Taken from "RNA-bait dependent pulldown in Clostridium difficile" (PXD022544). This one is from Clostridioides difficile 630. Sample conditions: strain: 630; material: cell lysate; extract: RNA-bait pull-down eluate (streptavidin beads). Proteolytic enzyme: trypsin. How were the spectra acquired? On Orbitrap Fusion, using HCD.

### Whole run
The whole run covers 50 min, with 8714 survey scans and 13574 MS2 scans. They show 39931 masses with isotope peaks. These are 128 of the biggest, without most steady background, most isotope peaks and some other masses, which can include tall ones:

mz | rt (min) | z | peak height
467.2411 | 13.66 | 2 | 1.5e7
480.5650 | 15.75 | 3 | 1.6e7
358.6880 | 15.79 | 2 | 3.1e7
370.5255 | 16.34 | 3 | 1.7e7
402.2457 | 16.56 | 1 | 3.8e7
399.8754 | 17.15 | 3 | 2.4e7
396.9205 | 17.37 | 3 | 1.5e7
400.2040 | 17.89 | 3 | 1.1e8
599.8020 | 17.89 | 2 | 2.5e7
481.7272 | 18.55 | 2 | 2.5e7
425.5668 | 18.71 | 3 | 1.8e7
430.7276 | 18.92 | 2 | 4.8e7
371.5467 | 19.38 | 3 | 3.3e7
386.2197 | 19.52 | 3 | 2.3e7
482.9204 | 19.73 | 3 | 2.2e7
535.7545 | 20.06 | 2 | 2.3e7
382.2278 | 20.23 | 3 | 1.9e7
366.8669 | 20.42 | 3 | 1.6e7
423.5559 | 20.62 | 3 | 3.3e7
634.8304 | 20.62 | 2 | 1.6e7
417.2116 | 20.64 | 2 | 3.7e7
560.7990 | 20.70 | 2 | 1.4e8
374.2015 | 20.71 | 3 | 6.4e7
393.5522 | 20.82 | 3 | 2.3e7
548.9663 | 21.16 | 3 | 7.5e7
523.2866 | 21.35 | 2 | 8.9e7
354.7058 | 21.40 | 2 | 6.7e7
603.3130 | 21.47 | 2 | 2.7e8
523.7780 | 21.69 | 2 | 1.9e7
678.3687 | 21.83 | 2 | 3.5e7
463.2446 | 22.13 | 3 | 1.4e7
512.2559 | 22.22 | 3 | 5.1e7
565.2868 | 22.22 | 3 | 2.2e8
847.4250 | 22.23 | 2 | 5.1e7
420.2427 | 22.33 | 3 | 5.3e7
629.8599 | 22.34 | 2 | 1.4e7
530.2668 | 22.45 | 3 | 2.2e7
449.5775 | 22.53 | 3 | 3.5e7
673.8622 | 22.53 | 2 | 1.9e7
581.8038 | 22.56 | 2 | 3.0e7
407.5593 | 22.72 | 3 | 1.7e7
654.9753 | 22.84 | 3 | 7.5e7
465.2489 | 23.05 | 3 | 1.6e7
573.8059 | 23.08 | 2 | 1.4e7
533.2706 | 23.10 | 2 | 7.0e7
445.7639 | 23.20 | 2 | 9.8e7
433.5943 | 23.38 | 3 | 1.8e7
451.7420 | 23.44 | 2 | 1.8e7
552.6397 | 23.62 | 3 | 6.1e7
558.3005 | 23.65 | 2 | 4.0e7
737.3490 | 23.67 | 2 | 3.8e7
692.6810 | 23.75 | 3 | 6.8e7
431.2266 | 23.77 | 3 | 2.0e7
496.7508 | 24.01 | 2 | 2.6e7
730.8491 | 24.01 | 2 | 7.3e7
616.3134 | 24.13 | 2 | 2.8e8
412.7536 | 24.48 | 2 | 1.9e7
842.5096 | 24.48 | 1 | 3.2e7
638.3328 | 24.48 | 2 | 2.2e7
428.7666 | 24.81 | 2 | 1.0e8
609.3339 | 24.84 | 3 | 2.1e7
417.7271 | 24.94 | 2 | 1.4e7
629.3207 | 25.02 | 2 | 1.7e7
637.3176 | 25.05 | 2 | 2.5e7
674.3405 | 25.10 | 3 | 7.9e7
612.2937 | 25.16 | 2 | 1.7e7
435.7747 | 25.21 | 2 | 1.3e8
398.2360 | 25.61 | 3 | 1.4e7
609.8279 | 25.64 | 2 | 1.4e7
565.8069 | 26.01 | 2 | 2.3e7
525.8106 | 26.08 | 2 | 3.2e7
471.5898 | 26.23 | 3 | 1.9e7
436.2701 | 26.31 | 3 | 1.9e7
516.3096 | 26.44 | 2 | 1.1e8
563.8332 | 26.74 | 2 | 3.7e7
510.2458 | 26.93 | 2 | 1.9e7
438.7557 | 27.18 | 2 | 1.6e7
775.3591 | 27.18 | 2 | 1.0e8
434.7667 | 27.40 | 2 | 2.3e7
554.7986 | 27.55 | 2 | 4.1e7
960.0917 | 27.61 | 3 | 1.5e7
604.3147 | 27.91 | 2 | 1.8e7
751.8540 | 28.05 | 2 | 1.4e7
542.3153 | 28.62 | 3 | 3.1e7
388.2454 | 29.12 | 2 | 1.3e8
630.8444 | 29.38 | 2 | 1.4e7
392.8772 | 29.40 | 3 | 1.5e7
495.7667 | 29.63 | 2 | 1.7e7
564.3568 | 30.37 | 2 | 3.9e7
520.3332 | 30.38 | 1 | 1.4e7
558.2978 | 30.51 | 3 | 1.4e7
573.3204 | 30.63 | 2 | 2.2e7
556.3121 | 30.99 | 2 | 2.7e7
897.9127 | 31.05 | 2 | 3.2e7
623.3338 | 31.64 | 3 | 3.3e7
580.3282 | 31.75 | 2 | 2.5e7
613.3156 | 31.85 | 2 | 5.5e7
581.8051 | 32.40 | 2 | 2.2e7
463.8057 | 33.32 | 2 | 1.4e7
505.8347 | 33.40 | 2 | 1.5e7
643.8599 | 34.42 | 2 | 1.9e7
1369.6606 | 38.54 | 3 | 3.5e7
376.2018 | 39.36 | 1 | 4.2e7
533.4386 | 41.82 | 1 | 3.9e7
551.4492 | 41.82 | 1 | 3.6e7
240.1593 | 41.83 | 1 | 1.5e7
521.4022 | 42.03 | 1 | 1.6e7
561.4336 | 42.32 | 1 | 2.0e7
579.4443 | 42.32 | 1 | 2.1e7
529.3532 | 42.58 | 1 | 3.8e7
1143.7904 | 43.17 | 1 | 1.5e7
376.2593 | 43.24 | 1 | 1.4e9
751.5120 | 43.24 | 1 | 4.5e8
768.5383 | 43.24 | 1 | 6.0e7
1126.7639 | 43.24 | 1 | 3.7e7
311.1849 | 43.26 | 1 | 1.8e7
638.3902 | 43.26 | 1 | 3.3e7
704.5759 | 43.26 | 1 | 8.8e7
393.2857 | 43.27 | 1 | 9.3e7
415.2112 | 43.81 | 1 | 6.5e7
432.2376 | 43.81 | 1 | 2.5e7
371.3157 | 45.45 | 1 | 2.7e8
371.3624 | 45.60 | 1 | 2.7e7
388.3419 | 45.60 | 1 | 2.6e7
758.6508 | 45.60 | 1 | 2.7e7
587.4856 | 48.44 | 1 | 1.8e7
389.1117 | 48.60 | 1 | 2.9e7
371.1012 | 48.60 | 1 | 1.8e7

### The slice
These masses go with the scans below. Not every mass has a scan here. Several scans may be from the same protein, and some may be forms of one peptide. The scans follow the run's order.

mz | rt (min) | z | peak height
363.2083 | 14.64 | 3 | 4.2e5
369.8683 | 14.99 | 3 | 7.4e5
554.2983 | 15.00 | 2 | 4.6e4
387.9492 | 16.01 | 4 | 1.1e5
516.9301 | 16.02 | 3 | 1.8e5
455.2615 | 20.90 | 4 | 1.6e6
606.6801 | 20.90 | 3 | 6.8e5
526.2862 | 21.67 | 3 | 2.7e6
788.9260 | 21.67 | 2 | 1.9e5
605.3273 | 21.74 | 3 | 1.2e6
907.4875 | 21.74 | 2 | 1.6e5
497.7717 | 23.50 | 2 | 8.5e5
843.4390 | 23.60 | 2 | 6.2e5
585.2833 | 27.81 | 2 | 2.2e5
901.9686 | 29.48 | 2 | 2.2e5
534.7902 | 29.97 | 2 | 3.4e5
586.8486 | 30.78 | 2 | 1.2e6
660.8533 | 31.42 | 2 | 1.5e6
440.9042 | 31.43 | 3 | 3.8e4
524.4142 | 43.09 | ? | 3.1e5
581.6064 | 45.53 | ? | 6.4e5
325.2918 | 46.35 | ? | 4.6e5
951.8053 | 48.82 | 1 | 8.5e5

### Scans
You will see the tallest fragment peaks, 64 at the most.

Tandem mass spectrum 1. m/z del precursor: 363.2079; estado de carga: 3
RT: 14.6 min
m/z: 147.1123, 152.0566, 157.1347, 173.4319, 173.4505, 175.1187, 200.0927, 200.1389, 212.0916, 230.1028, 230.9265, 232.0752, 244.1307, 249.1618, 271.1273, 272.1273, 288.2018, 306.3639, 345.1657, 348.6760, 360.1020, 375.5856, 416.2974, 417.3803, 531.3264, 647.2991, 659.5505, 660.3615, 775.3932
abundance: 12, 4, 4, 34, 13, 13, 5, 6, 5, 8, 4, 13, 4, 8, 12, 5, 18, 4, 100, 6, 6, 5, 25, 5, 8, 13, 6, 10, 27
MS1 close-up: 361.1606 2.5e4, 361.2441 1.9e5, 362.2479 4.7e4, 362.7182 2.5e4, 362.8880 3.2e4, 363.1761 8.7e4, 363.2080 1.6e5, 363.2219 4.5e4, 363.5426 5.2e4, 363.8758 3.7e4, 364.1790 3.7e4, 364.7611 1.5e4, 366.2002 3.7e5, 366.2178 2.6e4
Candidate sequences:
#1 IAKDEDLRK, probability 95%
Source protein: 37-kD nucleoid-associated bacterial protein (CD630_10610, Q18AR5)
Fragment annotation:
- y1, 147.11
- a2, 157.13
- y3-NH3(2+), 200.14
- int. DED, 360.10
- y3, 416.30
- y4, 531.33
- y5, 660.36
- y6, 775.39

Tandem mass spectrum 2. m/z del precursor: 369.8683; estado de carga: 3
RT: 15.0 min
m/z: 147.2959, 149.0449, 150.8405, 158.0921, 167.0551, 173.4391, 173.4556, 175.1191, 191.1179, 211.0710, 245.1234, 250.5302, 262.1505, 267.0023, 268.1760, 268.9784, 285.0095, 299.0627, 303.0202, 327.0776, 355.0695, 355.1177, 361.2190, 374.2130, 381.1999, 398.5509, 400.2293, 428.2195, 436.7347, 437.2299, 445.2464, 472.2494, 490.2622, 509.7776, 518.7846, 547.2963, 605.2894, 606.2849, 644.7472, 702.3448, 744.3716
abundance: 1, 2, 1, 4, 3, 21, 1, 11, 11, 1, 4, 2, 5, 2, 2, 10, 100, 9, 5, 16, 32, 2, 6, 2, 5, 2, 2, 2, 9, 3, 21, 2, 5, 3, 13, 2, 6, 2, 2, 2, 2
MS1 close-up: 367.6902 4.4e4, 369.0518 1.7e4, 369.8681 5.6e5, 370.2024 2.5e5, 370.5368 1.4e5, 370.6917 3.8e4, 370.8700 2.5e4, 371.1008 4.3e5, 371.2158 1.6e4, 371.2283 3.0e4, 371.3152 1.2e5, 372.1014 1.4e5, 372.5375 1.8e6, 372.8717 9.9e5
Candidate sequences:
#1 AFKRDEVSR, probability 99%
Source protein: PhoH-like protein (CD630_24411, Q182C7)
Fragment annotation:
- y1-NH3, 158.09
- y1, 175.12
- a2, 191.12
- y2-NH3, 245.12
- y2, 262.15
- y3, 361.22
- y6(2+), 381.20
- int. KRD, 400.23
- y7-NH3(2+), 436.73
- y7(2+), 445.25
- y4-H2O, 472.25
- y4, 490.26
- y8-H2O(2+), 509.78
- y8(2+), 518.78
- int. FKRD, 547.30
- y5, 605.29

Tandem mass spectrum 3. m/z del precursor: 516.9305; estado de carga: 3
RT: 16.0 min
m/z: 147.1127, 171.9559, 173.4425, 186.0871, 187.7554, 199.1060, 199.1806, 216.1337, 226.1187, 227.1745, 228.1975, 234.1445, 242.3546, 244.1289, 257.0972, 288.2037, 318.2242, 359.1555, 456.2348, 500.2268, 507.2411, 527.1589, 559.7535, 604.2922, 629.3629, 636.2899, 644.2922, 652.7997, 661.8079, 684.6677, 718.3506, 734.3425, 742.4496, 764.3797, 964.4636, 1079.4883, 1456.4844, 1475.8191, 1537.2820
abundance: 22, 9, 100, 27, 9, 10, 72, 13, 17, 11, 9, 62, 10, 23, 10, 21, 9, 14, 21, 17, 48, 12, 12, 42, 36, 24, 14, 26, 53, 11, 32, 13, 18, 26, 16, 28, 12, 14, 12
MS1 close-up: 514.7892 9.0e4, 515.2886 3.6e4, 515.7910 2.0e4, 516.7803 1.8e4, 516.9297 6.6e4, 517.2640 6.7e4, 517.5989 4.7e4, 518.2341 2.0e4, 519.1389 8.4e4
Candidate sequences:
#1 LLDKDAEKEGSESK, probability 99%
Source protein: 37-kD nucleoid-associated bacterial protein (CD630_10610, Q18AR5)
Fragment annotation:
- y1, 147.11
- a2, 199.18
- y2-H2O, 216.13
- b2, 227.17
- y2, 234.14
- int. DK, 244.13
- int. DKD, 359.16
- y5, 507.24
- y11(2+), 604.29
- y6, 636.29
- y12-H2O(2+), 652.80
- y12(2+), 661.81
- y13(2+), 718.35
- y7, 764.38
- y9, 964.46
- y10, 1079.49

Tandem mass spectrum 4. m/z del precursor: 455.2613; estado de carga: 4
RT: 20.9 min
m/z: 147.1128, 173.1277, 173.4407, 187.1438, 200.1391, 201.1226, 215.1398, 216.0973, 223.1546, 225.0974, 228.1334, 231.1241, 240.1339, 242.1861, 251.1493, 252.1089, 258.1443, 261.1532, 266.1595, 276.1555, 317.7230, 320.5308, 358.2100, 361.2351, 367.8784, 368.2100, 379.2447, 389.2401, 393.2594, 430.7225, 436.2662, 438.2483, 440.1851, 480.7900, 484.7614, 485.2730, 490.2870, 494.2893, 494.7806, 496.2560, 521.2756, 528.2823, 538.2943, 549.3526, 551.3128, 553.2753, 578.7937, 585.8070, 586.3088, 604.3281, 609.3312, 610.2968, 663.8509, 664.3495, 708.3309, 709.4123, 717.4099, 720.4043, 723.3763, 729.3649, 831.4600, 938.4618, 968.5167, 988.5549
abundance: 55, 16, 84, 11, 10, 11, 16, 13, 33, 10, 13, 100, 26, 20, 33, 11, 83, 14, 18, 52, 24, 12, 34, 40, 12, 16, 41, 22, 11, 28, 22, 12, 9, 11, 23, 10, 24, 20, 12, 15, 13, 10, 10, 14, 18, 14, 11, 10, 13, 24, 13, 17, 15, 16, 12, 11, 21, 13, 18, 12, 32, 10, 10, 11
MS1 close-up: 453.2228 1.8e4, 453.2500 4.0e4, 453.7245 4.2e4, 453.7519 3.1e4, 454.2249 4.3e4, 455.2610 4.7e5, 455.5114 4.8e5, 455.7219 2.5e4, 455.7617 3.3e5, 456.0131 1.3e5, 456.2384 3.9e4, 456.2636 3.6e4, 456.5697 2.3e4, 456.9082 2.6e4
Candidate sequences:
#1 IKHIGITSHNLNTIEK, probability 99%
Source protein: Aldo/keto reductase putative ferredoxin (CD630_05610, Q189A3)
Fragment annotation:
- y1, 147.11
- int. IT-CO, 187.14
- int. NL-CO, 200.14
- int. IT, 215.14
- int. NT, 216.10
- int. HI-CO, 223.15
- int. SH, 225.10
- int. NL, 228.13
- b2, 242.19
- int. HI, 251.15
- int. HN, 252.11
- y2-H2O, 258.14
- int. KH, 266.16
- y2, 276.16
- b3-H2O, 361.24
- b10(3+), 367.88
- b10(3+) M+1, 368.21
- b3, 379.24
- y3, 389.24
- int. KHIG, 436.27
- y8(2+), 484.76
- y4, 490.29
- b9(2+), 494.29
- y9(2+), 528.28
- b5, 549.35
- b10(2+), 551.31
- y10(2+), 578.79
- y5, 604.33
- y12(2+), 663.85
- y12(2+) M+1, 664.35
- y6, 717.41
- y13(2+), 720.40
- y7, 831.46
- y8, 968.52

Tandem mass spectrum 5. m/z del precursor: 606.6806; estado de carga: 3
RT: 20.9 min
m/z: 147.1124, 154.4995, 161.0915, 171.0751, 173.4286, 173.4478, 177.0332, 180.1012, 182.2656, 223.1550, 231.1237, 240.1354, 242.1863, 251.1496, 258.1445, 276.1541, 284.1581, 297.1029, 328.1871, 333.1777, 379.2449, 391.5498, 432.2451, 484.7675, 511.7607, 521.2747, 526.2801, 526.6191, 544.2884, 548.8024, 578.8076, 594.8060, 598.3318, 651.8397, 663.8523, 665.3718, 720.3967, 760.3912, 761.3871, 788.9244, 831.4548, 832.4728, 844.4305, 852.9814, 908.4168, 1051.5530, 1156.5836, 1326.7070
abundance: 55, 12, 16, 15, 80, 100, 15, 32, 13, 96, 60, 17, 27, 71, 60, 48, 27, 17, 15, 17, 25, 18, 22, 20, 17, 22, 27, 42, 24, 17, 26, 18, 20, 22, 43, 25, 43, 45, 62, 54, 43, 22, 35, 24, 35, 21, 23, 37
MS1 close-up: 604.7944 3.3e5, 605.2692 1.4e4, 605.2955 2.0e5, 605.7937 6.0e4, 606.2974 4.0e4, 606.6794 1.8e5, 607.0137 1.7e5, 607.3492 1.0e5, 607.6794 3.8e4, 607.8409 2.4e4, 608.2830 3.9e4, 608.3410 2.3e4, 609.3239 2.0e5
Same neutral mass as scan 4, at another charge and at about the same time. Recurring here: that scan's b3, y1, y2, y7, y8(2+), y10(2+), y12(2+) and y13(2+).
Candidate sequences:
#1 IKHIGITSHNLNTIEK, probability 99%
Source protein: Aldo/keto reductase putative ferredoxin (CD630_05610, Q189A3)
Fragment annotation:
- y1, 147.11
- b2, 242.19
- y2-H2O, 258.14
- y2, 276.15
- b3, 379.24
- y8(2+), 484.77
- y10(2+), 578.81
- y12(2+), 663.85
- y13(2+), 720.40
- y14(2+), 788.92
- y7, 831.45
- y15(2+), 852.98
- y10, 1156.58
- y12, 1326.71

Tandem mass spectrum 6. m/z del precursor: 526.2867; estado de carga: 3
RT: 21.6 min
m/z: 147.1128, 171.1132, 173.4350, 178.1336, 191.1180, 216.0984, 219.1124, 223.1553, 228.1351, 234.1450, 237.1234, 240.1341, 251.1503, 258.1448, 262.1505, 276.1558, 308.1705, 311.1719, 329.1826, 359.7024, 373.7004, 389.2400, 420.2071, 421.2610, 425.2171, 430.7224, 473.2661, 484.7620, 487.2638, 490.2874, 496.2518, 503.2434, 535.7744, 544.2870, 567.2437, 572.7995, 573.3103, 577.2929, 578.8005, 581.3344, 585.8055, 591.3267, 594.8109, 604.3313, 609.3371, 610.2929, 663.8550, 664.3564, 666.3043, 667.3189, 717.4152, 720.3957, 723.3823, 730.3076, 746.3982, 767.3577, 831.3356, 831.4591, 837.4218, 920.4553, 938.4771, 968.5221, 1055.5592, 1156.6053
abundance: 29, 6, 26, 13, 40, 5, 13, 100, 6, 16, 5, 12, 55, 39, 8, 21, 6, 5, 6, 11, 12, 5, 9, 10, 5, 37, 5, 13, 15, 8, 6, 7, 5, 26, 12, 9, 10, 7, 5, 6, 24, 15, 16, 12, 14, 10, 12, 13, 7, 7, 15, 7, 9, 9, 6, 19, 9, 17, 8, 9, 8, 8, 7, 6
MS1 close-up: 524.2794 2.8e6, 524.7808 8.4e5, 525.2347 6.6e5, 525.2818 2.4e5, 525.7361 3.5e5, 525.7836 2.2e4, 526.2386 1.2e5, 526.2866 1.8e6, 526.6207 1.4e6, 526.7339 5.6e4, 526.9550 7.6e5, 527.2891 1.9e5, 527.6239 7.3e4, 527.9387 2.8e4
Relative to scan 4, this peptide measures about 241.18 Da lighter. The peaks in common include that scan's y5, y6, y7, y8, y8(2+), y10(2+), y12(2+) and y13(2+). Moved by the same mass, divided by the ion's charge: that scan's b5 to 308.17 (b3 here), b9(2+) to 373.70 (b7(2+) here), b10(2+) to 430.72 (b8(2+) here).
Candidate sequences:
#1 HIGITSHNLNTIEK, probability 99%
Source protein: Aldo/keto reductase putative ferredoxin (CD630_05610, Q189A3)
Fragment annotation:
- y1, 147.11
- int. IG, 171.11
- int. NT, 216.10
- a2, 223.16
- int. NL, 228.14
- b2, 251.15
- y2-H2O, 258.14
- y2, 276.16
- b3, 308.17
- int. LNT-H2O, 311.17
- int. LNT, 329.18
- b7(2+), 373.70
- y3, 389.24
- b4, 421.26
- b8(2+), 430.72
- y4-NH3, 473.27
- y8(2+), 484.76
- b9(2+), 487.26
- y4, 490.29
- b10-NH3(2+), 535.77
- b10(2+), 544.29
- y10(2+), 578.80
- b11-H2O(2+), 585.81
- b6-H2O, 591.33
- b11(2+), 594.81
- y5, 604.33
- b6, 609.34
- y12(2+), 663.86
- y12(2+) M+1, 664.36
- y6, 717.42
- y13(2+), 720.40
- b7, 746.40
- y7, 831.46
- y8, 968.52
- y9, 1055.56
- y10, 1156.61

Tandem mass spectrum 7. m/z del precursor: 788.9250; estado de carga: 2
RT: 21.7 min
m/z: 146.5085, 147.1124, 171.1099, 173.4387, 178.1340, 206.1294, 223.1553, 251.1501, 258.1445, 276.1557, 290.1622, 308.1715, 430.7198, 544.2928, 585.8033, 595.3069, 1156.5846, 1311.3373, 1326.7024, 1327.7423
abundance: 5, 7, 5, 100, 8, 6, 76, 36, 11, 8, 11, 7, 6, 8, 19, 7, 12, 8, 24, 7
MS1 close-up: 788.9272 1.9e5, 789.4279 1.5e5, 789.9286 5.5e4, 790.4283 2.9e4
The same neutral mass as scan 6, at another charge and at about the same time. Recurring here: that scan's b2, b3, b8(2+), b10(2+), y1, y2 and y10.
Candidate sequences:
#1 HIGITSHNLNTIEK, probability 99%
Source protein: Aldo/keto reductase putative ferredoxin (CD630_05610, Q189A3)
Fragment annotation:
- y1, 147.11
- a2, 223.16
- b2, 251.15
- y2-H2O, 258.14
- y2, 276.16
- b3-H2O, 290.16
- b3, 308.17
- b8(2+), 430.72
- b10(2+), 544.29
- b11-H2O(2+), 585.80
- y10, 1156.58
- y12, 1326.70

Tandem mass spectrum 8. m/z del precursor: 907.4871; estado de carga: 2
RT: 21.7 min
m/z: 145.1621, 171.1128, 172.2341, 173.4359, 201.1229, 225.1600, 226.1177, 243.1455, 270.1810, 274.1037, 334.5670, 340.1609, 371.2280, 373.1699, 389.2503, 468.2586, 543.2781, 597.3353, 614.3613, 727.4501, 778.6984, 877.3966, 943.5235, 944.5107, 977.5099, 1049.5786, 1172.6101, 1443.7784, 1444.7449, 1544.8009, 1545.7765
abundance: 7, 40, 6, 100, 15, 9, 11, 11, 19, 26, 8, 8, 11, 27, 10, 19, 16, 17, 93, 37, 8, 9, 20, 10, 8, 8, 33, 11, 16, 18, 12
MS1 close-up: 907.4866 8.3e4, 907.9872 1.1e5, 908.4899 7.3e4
Candidate sequences:
#1 AVVTGDVTQTDLPQNKK, probability 99%
Source protein: PhoH-like protein (CD630_24411, Q182C7)
Fragment annotation:
- b2, 171.11
- int. VT, 201.12
- int. PQ, 226.12
- int. NK, 243.15
- b3, 270.18
- int. TGD, 274.10
- int. PQN, 340.16
- b4, 371.23
- int. VTGD, 373.17
- y3, 389.25
- int. PQNK, 468.26
- b6, 543.28
- y5-NH3, 597.34
- y5, 614.36
- y6, 727.45
- y8, 943.52
- y14, 1544.80

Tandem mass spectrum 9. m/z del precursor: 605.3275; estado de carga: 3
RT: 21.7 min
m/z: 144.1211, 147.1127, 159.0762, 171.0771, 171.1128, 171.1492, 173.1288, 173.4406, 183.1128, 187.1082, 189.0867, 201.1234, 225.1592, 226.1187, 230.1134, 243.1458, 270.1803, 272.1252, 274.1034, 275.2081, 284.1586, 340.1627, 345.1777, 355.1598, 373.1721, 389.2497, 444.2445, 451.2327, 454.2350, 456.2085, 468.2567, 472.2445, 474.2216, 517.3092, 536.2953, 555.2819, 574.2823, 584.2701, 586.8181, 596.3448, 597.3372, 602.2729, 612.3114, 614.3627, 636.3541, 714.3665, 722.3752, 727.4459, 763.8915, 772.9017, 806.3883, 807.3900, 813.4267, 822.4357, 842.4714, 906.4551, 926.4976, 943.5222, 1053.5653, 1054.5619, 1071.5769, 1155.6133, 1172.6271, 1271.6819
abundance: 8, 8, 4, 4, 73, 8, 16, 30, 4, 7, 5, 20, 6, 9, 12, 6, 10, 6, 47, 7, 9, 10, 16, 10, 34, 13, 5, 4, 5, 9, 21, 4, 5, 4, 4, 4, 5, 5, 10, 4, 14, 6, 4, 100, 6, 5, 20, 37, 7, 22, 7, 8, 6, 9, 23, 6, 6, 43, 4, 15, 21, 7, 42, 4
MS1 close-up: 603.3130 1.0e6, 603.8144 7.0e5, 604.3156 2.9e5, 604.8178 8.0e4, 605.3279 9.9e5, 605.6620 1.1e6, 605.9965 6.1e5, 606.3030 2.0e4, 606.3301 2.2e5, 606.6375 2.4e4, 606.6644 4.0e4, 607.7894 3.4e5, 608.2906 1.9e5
Same neutral mass as scan 8, in a different charge state and at about the same time. The peaks in common include scan 8's b2, b3, y3, y5, y6 and y8.
Candidate sequences:
#1 AVVTGDVTQTDLPQNKK, probability 99%
Source protein: PhoH-like protein (CD630_24411, Q182C7)
Fragment annotation:
- y1, 147.11
- int. TG, 159.08
- b2, 171.11
- int. VT-CO, 173.13
- int. VT-H2O, 183.11
- int. VT, 201.12
- int. PQ, 226.12
- int. TQ, 230.11
- int. NK, 243.15
- b3, 270.18
- int. GDV, 272.13
- int. TGD, 274.10
- y2, 275.21
- int. PQN, 340.16
- int. VTGD, 373.17
- y3, 389.25
- int. PQNK, 468.26
- y4, 517.31
- y9(2+), 536.30
- y10(2+), 586.82
- y5-NH3, 597.34
- y5, 614.36
- y11(2+), 636.35
- y13(2+), 722.38
- y6, 727.45
- y14-H2O(2+), 763.89
- y14(2+), 772.90
- y15-H2O(2+), 813.43
- y15(2+), 822.44
- y7, 842.47
- y8-NH3, 926.50
- y8, 943.52
- y9-H2O, 1053.57
- y9-NH3, 1054.56
- y9, 1071.58
- y10-NH3, 1155.61
- y10, 1172.63
- y11, 1271.68

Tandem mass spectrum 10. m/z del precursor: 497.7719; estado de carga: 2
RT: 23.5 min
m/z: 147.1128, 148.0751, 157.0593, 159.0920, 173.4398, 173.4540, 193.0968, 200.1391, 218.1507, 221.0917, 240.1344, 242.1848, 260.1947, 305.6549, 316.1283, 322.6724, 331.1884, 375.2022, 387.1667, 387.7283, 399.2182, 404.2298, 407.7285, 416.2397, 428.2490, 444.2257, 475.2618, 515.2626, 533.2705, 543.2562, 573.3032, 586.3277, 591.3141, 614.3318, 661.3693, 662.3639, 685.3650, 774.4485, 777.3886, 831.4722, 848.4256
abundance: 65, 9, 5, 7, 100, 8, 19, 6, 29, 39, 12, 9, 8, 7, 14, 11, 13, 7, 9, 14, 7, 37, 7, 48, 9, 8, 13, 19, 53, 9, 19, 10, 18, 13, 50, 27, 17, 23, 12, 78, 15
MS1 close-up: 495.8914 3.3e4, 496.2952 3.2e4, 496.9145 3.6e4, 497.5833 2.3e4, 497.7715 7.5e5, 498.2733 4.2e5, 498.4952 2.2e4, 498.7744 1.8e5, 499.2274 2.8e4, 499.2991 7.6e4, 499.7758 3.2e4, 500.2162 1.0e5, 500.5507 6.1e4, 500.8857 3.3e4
Candidate sequences:
#1 YGLKEWAK, probability 99%
Source protein: Aldo/keto reductase putative ferredoxin (CD630_05610, Q189A3)
Fragment annotation:
- y1, 147.11
- imm W, 159.09
- a2, 193.10
- y2-H2O, 200.14
- y2, 218.15
- b2, 221.09
- int. LK, 242.18
- int. EW, 316.13
- y5-NH3(2+), 322.67
- y5(2+), 331.19
- int. EWA, 387.17
- y6(2+), 387.73
- y3, 404.23
- y7-NH3(2+), 407.73
- y7(2+), 416.24
- int. GLKE, 428.25
- int. KEW, 444.23
- y4-H2O, 515.26
- y4, 533.27
- b5-H2O, 573.30
- b5, 591.31
- y5, 661.37
- y6, 774.45
- b6, 777.39
- y7, 831.47
- b7, 848.43

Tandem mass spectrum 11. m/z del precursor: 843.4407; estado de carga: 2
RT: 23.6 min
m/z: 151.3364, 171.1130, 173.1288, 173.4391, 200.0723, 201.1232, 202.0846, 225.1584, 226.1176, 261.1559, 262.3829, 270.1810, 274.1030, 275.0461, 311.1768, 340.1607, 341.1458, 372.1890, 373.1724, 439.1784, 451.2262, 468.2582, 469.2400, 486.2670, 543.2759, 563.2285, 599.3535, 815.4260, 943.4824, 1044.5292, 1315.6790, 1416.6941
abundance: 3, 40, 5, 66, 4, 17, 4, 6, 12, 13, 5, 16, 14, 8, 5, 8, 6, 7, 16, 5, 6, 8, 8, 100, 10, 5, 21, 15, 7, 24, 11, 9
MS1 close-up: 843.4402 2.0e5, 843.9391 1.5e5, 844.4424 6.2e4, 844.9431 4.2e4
Compared with scan 8, the neutral mass is about 128.09 Da lighter. The peaks in common include scan 8's b2, b3 and b6. Shifted by that mass: scan 8's y3 to 261.16 (y2 here), y5 to 486.27 (y4 here), y6 to 599.35 (y5 here), y8 to 815.43 (y7 here), y14 to 1416.69 (y13 here).
Candidate sequences:
#1 AVVTGDVTQTDLPQNK, probability 99%
Source protein: PhoH-like protein (CD630_24411, Q182C7)
Fragment annotation:
- b2, 171.11
- int. VT-CO, 173.13
- int. VT, 201.12
- int. PQ, 226.12
- y2, 261.16
- b3, 270.18
- int. TGD, 274.10
- int. PQN, 340.16
- y3-NH3, 372.19
- int. VTGD, 373.17
- y4-H2O, 468.26
- y4-NH3, 469.24
- y4, 486.27
- b6, 543.28
- y5, 599.35
- y7, 815.43
- y8, 943.48
- y9, 1044.53
- y13, 1416.69

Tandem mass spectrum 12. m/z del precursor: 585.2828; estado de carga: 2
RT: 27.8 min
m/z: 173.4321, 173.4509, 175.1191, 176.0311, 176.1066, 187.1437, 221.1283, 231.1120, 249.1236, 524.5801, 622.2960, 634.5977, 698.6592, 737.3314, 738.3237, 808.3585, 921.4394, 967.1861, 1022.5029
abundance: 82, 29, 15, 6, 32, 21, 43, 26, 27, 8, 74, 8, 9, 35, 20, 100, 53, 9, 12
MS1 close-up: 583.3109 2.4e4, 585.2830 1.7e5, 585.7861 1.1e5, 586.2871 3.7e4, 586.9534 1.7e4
Candidate sequences:
#1 FTIADGNFER, probability 99%
Source protein: PhoH-like protein (CD630_24411, Q182C7)
Fragment annotation:
- y1, 175.12
- a2, 221.13
- b2-H2O, 231.11
- b2, 249.12
- y5, 622.30
- y7, 808.36
- y8, 921.44

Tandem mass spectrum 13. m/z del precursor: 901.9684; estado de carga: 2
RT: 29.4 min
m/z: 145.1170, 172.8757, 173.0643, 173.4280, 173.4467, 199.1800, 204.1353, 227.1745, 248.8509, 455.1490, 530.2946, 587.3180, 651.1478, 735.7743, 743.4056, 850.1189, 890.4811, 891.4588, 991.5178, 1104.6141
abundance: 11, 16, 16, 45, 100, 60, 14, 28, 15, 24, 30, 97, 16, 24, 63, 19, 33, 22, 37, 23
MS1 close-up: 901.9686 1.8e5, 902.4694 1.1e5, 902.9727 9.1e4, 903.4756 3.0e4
Candidate sequences:
#1 LIENNDITFGVGPAGTGK, probability 90%
Source protein: PhoH-like protein (CD630_24411, Q182C7)
Fragment annotation:
- a2, 199.18
- y2, 204.14
- b2, 227.17
- y6, 530.29
- y7, 587.32
- y9, 743.41
- y10, 890.48
- y11, 991.52
- y12, 1104.61

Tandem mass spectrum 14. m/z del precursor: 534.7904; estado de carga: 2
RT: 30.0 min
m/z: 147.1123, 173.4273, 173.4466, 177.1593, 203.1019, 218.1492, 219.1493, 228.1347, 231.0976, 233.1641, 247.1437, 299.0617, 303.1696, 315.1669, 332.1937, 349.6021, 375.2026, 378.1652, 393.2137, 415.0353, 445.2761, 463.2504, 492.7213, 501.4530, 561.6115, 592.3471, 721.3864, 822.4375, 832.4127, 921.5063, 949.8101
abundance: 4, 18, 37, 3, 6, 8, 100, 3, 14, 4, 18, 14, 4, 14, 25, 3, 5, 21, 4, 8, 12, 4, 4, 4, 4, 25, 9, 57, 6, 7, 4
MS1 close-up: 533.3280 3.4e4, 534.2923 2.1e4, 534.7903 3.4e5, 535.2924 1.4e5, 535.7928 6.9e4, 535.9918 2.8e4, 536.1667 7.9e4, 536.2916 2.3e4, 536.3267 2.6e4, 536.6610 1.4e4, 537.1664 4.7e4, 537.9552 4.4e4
Candidate sequences:
#1 FVTEFLNAK, probability 99%
Source protein: 37-kD nucleoid-associated bacterial protein (CD630_10610, Q18AR5)
Fragment annotation:
- y1, 147.11
- int. TE-CO, 203.10
- y2, 218.15
- a2, 219.15
- int. LN, 228.13
- int. TE, 231.10
- b2, 247.14
- y3-NH3, 315.17
- y3, 332.19
- int. FLN, 375.20
- int. TEF, 378.17
- y4, 445.28
- y5, 592.35
- y6, 721.39
- y7, 822.44
- y8, 921.51

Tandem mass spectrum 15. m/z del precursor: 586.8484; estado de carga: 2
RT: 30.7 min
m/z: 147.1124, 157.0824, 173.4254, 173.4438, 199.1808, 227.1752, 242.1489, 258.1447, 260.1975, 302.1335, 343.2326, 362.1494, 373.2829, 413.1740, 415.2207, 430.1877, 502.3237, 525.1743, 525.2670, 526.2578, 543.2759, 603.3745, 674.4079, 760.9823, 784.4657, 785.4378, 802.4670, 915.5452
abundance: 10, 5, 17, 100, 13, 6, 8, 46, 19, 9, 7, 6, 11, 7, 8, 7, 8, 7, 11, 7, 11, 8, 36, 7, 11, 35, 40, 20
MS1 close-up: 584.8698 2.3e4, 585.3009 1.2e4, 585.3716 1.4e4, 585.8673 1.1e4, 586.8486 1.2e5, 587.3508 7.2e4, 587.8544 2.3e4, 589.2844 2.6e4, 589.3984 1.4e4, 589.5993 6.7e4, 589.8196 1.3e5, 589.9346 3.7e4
Candidate sequences:
#1 SGLIQATEILK, probability 99%
Source protein: PhoH-like protein (CD630_24411, Q182C7)
Fragment annotation:
- y1, 147.11
- int. LI-CO, 199.18
- int. LI, 227.18
- int. IQ, 242.15
- b3, 258.14
- y2, 260.20
- int. ATE, 302.13
- y3, 373.28
- int. ATEI, 415.22
- y4, 502.32
- y5, 603.37
- y6, 674.41
- y7-H2O, 784.47
- y7-NH3, 785.44
- y7, 802.47
- y8, 915.55

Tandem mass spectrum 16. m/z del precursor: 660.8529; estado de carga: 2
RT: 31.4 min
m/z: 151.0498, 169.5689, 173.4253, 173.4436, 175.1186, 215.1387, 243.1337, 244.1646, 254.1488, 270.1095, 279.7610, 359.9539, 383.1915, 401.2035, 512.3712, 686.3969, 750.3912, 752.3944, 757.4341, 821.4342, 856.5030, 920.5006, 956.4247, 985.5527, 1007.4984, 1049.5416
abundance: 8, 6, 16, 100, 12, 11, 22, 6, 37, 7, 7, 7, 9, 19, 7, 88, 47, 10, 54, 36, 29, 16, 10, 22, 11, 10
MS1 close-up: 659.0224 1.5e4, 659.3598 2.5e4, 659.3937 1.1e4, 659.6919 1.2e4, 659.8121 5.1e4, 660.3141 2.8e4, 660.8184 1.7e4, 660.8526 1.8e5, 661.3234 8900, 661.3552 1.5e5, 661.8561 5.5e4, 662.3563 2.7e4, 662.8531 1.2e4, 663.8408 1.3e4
Candidate sequences:
#1 GTIEVAPLAFM[Oxidation]R, probability 90%
Source protein: PhoH-like protein (CD630_24411, Q182C7)
Fragment annotation:
- y1, 175.12
- a3, 244.16
- b3-H2O, 254.15
- b4-H2O, 383.19
- b4, 401.20
- y6-CH4SO, 686.40
- y6, 750.39
- y7-CH4SO, 757.43
- y7, 821.43
- y8-CH4SO, 856.50
- y8, 920.50
- y9, 1049.54

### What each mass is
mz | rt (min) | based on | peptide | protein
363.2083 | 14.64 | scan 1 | IAKDEDLRK | 37-kD nucleoid-associated bacterial protein (Q18AR5)
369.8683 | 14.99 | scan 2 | AFKRDEVSR | PhoH-like protein (Q182C7)
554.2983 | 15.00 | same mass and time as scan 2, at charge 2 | AFKRDEVSR | PhoH-like protein (Q182C7)
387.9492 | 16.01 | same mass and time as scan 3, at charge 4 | LLDKDAEKEGSESK | 37-kD nucleoid-associated bacterial protein (Q18AR5)
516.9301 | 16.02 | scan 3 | LLDKDAEKEGSESK | 37-kD nucleoid-associated bacterial protein (Q18AR5)
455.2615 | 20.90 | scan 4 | IKHIGITSHNLNTIEK | Aldo/keto reductase putative ferredoxin (Q189A3)
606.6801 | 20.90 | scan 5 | IKHIGITSHNLNTIEK | Aldo/keto reductase putative ferredoxin (Q189A3)
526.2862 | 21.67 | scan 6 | HIGITSHNLNTIEK | Aldo/keto reductase putative ferredoxin (Q189A3)
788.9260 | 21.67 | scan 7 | HIGITSHNLNTIEK | Aldo/keto reductase putative ferredoxin (Q189A3)
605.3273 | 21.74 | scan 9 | AVVTGDVTQTDLPQNKK | PhoH-like protein (Q182C7)
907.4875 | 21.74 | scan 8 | AVVTGDVTQTDLPQNKK | PhoH-like protein (Q182C7)
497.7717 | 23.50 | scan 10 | YGLKEWAK | Aldo/keto reductase putative ferredoxin (Q189A3)
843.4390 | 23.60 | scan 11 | AVVTGDVTQTDLPQNK | PhoH-like protein (Q182C7)
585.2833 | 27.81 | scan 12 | FTIADGNFER | PhoH-like protein (Q182C7)
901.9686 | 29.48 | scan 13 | LIENNDITFGVGPAGTGK | PhoH-like protein (Q182C7)
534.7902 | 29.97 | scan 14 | FVTEFLNAK | 37-kD nucleoid-associated bacterial protein (Q18AR5)
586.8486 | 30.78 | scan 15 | SGLIQATEILK | PhoH-like protein (Q182C7)
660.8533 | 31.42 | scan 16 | GTIEVAPLAFM[Oxidation]R | PhoH-like protein (Q182C7)
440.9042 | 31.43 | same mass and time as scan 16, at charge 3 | GTIEVAPLAFM[Oxidation]R | PhoH-like protein (Q182C7)
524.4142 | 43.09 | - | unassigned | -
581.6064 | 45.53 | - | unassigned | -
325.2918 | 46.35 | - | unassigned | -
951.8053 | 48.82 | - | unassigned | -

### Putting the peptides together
- Scans 1, 3 and 14: 3 peptides of 37-kD nucleoid-associated bacterial protein (CD630_10610, Q18AR5). These scans cover residues 45-53 and 175-197 of its 337 residues.
- Scans 2, 8, 9, 11, 12, 13, 15 and 16: 7 peptides of PhoH-like protein (CD630_24411, Q182C7). These scans cover residues 7-16, 122-139, 150-158, 210-221 and 256-283 of its 338 residues.
- Scans 4, 5, 6, 7 and 10: 3 peptides of Aldo/keto reductase putative ferredoxin (CD630_05610, Q189A3). These scans cover residues 133-148 and 283-290 of its 331 residues.